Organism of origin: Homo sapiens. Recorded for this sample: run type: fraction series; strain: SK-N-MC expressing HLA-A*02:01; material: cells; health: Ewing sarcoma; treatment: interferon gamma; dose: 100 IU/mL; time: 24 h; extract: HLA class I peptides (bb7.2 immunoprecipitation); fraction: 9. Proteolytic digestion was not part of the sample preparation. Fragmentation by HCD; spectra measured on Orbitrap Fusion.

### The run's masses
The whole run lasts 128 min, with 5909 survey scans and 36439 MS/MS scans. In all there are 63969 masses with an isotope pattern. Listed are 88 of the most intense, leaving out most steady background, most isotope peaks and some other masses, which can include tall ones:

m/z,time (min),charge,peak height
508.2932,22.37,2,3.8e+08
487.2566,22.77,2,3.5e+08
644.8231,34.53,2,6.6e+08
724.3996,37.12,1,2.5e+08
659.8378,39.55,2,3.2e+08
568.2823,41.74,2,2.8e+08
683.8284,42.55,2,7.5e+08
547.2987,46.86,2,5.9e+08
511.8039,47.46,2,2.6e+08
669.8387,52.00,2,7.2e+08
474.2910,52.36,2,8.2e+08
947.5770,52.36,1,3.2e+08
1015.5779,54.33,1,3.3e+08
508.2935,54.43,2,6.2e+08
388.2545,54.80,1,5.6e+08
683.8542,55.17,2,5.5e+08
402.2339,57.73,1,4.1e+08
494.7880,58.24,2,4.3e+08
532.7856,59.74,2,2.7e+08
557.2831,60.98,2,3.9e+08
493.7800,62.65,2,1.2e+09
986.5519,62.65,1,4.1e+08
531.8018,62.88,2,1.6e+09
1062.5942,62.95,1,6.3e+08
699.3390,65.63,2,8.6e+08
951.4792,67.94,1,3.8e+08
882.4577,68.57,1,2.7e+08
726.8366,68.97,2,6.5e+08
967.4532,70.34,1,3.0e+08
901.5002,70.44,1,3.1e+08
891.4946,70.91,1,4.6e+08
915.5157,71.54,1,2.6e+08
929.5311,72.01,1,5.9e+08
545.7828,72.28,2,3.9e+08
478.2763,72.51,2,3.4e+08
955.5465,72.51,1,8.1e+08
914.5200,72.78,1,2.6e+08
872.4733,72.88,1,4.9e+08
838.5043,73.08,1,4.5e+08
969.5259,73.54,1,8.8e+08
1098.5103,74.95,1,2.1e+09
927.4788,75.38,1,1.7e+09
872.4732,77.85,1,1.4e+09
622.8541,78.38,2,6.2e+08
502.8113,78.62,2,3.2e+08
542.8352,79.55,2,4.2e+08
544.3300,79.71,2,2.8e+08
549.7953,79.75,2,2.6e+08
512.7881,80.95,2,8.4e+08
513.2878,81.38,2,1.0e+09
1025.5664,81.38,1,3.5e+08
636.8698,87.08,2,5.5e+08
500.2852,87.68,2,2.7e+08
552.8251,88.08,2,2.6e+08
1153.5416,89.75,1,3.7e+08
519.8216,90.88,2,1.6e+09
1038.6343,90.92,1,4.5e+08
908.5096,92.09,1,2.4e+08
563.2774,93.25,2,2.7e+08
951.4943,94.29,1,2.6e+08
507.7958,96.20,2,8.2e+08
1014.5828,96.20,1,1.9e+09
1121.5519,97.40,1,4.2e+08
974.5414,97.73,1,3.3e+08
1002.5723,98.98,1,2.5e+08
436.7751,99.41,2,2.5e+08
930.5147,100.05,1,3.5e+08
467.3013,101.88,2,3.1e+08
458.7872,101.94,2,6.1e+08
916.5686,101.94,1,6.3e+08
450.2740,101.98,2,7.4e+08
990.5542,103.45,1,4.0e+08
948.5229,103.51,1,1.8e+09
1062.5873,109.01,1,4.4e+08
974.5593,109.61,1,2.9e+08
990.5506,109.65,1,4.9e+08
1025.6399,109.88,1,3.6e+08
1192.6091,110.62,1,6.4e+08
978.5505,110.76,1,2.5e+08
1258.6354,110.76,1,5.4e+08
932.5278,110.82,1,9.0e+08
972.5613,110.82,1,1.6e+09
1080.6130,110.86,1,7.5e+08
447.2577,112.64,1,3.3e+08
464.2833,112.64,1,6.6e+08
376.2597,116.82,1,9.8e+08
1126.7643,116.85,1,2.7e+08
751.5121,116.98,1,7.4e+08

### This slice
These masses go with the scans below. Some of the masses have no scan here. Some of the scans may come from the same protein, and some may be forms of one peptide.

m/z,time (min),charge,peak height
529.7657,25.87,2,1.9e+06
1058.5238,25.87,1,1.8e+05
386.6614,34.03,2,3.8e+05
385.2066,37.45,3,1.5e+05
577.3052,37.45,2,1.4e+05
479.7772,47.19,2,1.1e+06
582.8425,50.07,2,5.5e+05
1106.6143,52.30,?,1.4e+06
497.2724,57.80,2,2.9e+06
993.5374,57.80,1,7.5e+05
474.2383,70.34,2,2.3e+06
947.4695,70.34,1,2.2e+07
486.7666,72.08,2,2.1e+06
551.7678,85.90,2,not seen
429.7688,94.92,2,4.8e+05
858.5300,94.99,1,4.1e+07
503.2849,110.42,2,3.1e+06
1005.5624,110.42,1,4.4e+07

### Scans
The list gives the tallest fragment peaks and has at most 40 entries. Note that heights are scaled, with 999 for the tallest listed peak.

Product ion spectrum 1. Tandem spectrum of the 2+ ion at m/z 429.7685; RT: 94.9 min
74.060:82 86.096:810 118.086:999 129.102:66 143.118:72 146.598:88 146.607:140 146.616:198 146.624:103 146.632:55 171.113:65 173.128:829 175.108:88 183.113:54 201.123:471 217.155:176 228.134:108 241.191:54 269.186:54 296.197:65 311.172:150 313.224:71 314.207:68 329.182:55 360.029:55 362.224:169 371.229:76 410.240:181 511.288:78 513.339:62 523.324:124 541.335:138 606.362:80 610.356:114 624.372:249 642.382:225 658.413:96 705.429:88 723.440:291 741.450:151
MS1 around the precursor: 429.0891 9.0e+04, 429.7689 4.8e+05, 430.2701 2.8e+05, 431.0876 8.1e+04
Fragment annotation:
118.09 y1+
217.16 y2+
658.41 y7+
201.12 b2+
314.21 b3+
371.23 b4+
541.34 b6+
642.38 b7+
741.45 b8+
183.11 b2-H2O+
296.20 b3-H2O+
410.24 b5-H2O+
523.32 b6-H2O+
624.37 b7-H2O+
723.44 b8-H2O+
173.13 a2+
513.34 a6+
143.12 int(LG-CO)
171.11 int(LG)
228.13 int(LGG)
329.18 int(GGIT)
74.06 immonium T
86.10 immonium L/I
Proposed peptide: SLLGGITVV (0.95)
Source protein: C-Jun-amino-terminal kinase-interacting protein 4 (SPAG9, O60271)

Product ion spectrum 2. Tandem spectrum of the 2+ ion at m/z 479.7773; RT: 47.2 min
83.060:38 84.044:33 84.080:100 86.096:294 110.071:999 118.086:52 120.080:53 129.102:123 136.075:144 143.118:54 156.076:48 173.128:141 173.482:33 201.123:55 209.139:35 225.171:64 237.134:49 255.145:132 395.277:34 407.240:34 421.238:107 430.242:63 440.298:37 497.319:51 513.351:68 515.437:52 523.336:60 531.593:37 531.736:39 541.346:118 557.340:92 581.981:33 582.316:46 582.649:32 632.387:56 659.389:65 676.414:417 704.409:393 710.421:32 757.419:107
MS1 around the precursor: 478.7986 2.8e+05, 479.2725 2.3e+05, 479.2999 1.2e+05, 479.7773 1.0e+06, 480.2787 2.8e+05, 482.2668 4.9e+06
Fragment annotation:
118.09 y1+
255.15 y2+
440.30 b4+
541.35 b5+
704.41 b6+
421.24 b7++
237.13 y2-H2O+
523.34 b5-H2O+
513.35 a5+
676.41 a6+
86.10 immonium L/I
110.07 immonium H
136.08 immonium Y
Proposed peptide: RLGLTYHV (0.98)
Source protein: Winged helix repair factor 1 (WHR1, P49842)

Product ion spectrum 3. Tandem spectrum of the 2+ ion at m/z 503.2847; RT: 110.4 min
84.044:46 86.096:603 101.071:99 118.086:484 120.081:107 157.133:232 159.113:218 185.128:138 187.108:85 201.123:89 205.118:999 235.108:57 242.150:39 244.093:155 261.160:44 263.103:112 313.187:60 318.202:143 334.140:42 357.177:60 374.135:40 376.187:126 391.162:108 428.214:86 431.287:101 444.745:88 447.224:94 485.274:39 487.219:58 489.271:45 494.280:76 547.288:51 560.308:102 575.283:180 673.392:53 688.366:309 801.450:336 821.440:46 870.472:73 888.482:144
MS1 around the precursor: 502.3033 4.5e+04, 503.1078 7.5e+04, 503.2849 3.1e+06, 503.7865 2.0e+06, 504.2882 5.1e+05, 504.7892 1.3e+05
Fragment annotation:
118.09 y1+
205.12 y2+
318.20 y3+
431.29 y4+
821.44 y7+
185.13 b2+
313.19 b3+
428.21 b4+
575.28 b5+
688.37 b6+
801.45 b7+
888.48 b8+
187.11 y2-H2O+
870.47 b8-H2O+
157.13 a2+
547.29 a5+
494.28 prec-H2O++
201.12 int(LS)
235.11 int(DF-CO)
242.15 int(LQ)
244.09 int(QD)
261.16 int(FL)
263.10 int(DF)
357.18 int(LQD)
376.19 int(DFL)
391.16 int(QDF)
489.27 int(DFLL)
84.04 immonium Q-NH3
86.10 immonium L/I
101.07 immonium Q
120.08 immonium F
Proposed peptide: ALQDFLLSV (0.99)
Source protein: Fanconi anemia group G protein (FANCG, O15287)

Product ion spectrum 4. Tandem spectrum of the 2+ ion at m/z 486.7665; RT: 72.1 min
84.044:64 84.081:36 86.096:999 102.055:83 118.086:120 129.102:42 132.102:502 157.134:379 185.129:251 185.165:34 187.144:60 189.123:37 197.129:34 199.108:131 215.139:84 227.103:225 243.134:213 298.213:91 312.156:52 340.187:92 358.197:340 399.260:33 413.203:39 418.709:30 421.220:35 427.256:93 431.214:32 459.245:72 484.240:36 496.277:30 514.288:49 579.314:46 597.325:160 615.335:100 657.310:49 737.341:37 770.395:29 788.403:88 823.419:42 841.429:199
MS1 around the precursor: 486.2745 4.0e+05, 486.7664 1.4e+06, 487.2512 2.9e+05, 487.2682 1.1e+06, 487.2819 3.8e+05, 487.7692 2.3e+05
Fragment annotation:
132.10 y1+
358.20 y3+
459.25 y4+
788.40 y7+
185.13 b2+
298.21 b3+
427.26 b4+
514.29 b5+
615.34 b6+
841.43 b8+
243.13 y2-H2O+
340.19 y3-H2O+
657.31 y6-H2O+
770.40 y7-H2O+
496.28 b5-H2O+
597.33 b6-H2O+
823.42 b8-H2O+
157.13 a2+
399.26 a4+
199.11 int(TP)
227.10 int(PE)
431.21 int(IEST)
84.04 immonium E-H2O
86.10 immonium L/I
102.06 immonium E
Proposed peptide: AIIESTPEL (0.99)
Source protein: C-Jun-amino-terminal kinase-interacting protein 4 (SPAG9, O60271)

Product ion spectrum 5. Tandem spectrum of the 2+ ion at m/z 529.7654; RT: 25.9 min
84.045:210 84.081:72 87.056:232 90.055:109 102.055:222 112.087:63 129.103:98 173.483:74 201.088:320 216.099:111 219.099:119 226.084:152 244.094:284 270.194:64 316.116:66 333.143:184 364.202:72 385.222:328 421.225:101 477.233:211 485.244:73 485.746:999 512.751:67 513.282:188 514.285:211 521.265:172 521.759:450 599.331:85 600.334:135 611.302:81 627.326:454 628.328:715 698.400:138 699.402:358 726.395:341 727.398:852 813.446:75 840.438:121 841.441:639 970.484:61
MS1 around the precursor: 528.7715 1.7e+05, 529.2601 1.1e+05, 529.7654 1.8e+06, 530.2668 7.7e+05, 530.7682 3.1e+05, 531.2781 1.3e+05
Fragment annotation:
90.06 y1+
219.10 y2+
333.14 y3+
270.19 b2+
385.22 b3+
513.28 b4+
627.33 b5+
726.40 b6+
840.44 b7+
485.24 b8++
201.09 y2-H2O+
316.12 y3-NH3+
599.33 a5+
698.40 a6+
84.05 immonium E-H2O
87.06 immonium N
102.06 immonium E
112.09 immonium R-NH3
Proposed peptide: RLDQNVNEA (0.99)
Source protein: Keratinocyte-associated transmembrane protein 2 (KCT2, Q8NC54) (or a close relative)

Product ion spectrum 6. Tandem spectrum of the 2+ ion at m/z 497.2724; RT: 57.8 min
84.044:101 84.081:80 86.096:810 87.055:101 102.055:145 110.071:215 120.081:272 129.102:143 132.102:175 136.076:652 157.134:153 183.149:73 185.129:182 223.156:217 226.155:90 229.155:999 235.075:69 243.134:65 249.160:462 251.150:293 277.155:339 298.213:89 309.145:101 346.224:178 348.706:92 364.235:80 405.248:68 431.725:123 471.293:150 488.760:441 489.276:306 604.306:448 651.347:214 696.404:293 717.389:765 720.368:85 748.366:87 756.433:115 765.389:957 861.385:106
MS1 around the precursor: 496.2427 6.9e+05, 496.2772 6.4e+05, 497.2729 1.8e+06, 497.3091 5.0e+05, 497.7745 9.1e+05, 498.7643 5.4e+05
Fragment annotation:
132.10 y1+
229.16 y2+
251.15 b2+
364.24 b3+
651.35 b6+
765.39 b7+
431.73 b8++
346.22 b3-H2O+
748.37 b7-NH3+
223.16 a2+
488.76 prec-NH3++
84.04 immonium E-H2O
86.10 immonium L/I
87.06 immonium N
102.06 immonium E
110.07 immonium H
Proposed peptide: HLLTGENPL (0.99)
Source protein: Small ribosomal subunit protein uS7 (RPS5, P46782)

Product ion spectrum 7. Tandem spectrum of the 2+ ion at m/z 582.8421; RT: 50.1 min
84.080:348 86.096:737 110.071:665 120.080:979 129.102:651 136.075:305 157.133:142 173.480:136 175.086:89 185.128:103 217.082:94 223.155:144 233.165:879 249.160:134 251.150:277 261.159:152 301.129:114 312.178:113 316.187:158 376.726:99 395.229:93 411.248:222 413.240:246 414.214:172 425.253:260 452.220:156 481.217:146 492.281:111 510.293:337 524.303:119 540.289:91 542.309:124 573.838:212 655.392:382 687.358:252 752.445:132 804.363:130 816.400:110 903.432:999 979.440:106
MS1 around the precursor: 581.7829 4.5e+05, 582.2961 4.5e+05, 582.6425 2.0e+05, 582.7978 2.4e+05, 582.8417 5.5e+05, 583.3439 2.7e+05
Fragment annotation:
316.19 y3+
413.24 y4+
510.29 y5+
542.31 b4+
655.39 b5+
752.45 b6+
376.73 b6++
425.25 b7++
524.30 b9++
395.23 y4-H2O+
492.28 y5-H2O+
573.84 prec-H2O++
414.21 int(LYH)
84.08 immonium K-NH3
86.10 immonium L/I
110.07 immonium H
136.08 immonium Y
Proposed peptide: KLYHLPPPTV (0.99)
Source protein: Neuron navigator 1 (NAV1, Q8NEY1)
Probably co-isolated: FISEFEHRV/2 at m/z 582.30, with b2+ 261.16, y3+ 411.25, y4+ 540.29, y5+ 687.36, y6+ 816.40, y7+ 903.43

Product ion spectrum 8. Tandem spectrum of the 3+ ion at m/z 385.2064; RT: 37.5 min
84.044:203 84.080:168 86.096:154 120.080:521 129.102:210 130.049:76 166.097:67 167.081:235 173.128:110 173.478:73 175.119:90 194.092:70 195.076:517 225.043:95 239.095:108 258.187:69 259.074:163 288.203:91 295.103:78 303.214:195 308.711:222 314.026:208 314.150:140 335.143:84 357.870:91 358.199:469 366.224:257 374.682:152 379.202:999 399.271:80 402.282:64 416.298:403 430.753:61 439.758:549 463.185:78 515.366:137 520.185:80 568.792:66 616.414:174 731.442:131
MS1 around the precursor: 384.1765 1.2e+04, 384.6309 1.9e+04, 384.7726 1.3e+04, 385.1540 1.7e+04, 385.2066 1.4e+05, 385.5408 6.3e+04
Fragment annotation:
288.20 y2+
416.30 y3+
515.37 y4+
258.19 y4++
616.41 y5+
308.71 y5++
731.44 y6+
366.22 y6++
439.76 y7++
399.27 y3-NH3+
430.75 y7-H2O++
259.07 b2-NH3+
520.19 b4-H2O+
379.20 prec-H2O+++
84.04 immonium Q-NH3
84.08 immonium K-NH3
86.10 immonium L/I
120.08 immonium F
Proposed peptide: QM(+15.99)FDTVKRL (0.99)
Source protein: E3 ubiquitin-protein ligase UBR1 (UBR1, Q8IWV7)

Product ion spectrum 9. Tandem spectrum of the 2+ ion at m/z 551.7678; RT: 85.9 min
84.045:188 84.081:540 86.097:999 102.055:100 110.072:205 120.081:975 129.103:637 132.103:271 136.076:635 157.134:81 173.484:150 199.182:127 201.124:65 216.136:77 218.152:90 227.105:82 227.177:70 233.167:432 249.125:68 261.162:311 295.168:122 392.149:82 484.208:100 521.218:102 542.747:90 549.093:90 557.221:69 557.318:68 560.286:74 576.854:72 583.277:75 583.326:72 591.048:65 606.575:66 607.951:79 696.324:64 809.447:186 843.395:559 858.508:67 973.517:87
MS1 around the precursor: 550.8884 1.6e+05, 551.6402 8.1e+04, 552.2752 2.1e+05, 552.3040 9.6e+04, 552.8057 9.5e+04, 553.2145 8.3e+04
Fragment annotation: nothing assigned
Proposed peptide: unknown

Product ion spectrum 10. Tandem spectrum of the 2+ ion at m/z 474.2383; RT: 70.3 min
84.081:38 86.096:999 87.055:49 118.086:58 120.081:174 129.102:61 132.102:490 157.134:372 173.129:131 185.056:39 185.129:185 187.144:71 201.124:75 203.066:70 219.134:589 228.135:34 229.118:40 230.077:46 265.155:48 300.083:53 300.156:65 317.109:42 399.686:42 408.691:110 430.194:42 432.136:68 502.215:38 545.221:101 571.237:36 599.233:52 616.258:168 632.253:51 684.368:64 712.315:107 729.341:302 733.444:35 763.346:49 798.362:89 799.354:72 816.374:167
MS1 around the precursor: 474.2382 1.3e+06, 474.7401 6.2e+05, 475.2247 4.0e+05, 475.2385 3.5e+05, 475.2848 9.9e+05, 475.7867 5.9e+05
Fragment annotation:
132.10 y1+
219.13 y2+
763.35 y7+
185.13 b2+
300.16 b3+
502.22 b5+
616.26 b6+
729.34 b7+
816.37 b8+
201.12 y2-H2O+
599.23 b6-NH3+
712.32 b7-NH3+
798.36 b8-H2O+
799.35 b8-NH3+
157.13 a2+
185.06 int(DS-H2O)
203.07 int(DS)
228.14 int(NI)
229.12 int(LD)
230.08 int(DN)
317.11 int(SDN)
430.19 int(SDNI)
432.14 int(DSDN)
86.10 immonium L/I
87.06 immonium N
Proposed peptide: ALDSDNISL (0.99)
Source protein: Neuron navigator 1 (NAV1, Q8NEY1)

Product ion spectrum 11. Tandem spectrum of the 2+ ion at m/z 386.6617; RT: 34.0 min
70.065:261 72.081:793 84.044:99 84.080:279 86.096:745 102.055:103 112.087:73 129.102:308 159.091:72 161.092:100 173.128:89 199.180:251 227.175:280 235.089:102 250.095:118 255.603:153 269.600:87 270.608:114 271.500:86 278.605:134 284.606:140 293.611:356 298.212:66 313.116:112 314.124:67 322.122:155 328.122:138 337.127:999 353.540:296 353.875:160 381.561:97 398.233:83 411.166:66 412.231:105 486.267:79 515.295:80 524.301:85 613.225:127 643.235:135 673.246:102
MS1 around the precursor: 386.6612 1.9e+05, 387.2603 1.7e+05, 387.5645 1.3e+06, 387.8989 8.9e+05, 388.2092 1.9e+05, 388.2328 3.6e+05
Fragment annotation: nothing assigned
Proposed peptide: unknown

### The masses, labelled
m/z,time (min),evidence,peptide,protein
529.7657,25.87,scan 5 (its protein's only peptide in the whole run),RLDQNVNEA,KCT2 (or a close relative) (rests on one peptide)
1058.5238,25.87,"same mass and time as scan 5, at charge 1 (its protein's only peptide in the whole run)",RLDQNVNEA,KCT2 (or a close relative) (rests on one peptide)
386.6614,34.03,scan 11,no label,-
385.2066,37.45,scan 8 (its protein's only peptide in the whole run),QM(+15.99)FDTVKRL,UBR1 (rests on one peptide)
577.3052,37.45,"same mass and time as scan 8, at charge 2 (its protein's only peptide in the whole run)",QM(+15.99)FDTVKRL,UBR1 (rests on one peptide)
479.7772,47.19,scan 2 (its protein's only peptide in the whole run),RLGLTYHV,WHR1 (rests on one peptide)
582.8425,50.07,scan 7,KLYHLPPPTV,NAV1
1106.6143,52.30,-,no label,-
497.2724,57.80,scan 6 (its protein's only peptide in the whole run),HLLTGENPL,RPS5 (rests on one peptide)
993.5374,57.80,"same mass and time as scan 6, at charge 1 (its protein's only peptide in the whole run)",HLLTGENPL,RPS5 (rests on one peptide)
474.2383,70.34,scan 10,ALDSDNISL,NAV1
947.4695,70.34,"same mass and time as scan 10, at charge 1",ALDSDNISL,NAV1
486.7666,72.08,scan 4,AIIESTPEL,SPAG9
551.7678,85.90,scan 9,no label,-
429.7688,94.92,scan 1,SLLGGITVV,SPAG9
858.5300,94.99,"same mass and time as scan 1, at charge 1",SLLGGITVV,SPAG9
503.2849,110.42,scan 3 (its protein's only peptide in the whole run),ALQDFLLSV,FANCG (rests on one peptide)
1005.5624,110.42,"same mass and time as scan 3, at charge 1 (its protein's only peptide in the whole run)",ALQDFLLSV,FANCG (rests on one peptide)

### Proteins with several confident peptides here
- Scans 1 and 4: 2 peptides of C-Jun-amino-terminal kinase-interacting protein 4 (SPAG9, O60271). These scans cover residues 343-351 and 837-845 of its 1321 residues.
- Scans 7 and 10: 2 peptides of Neuron navigator 1 (NAV1, Q8NEY1). These scans cover residues 747-755 and 1810-1819 of its 1877 residues.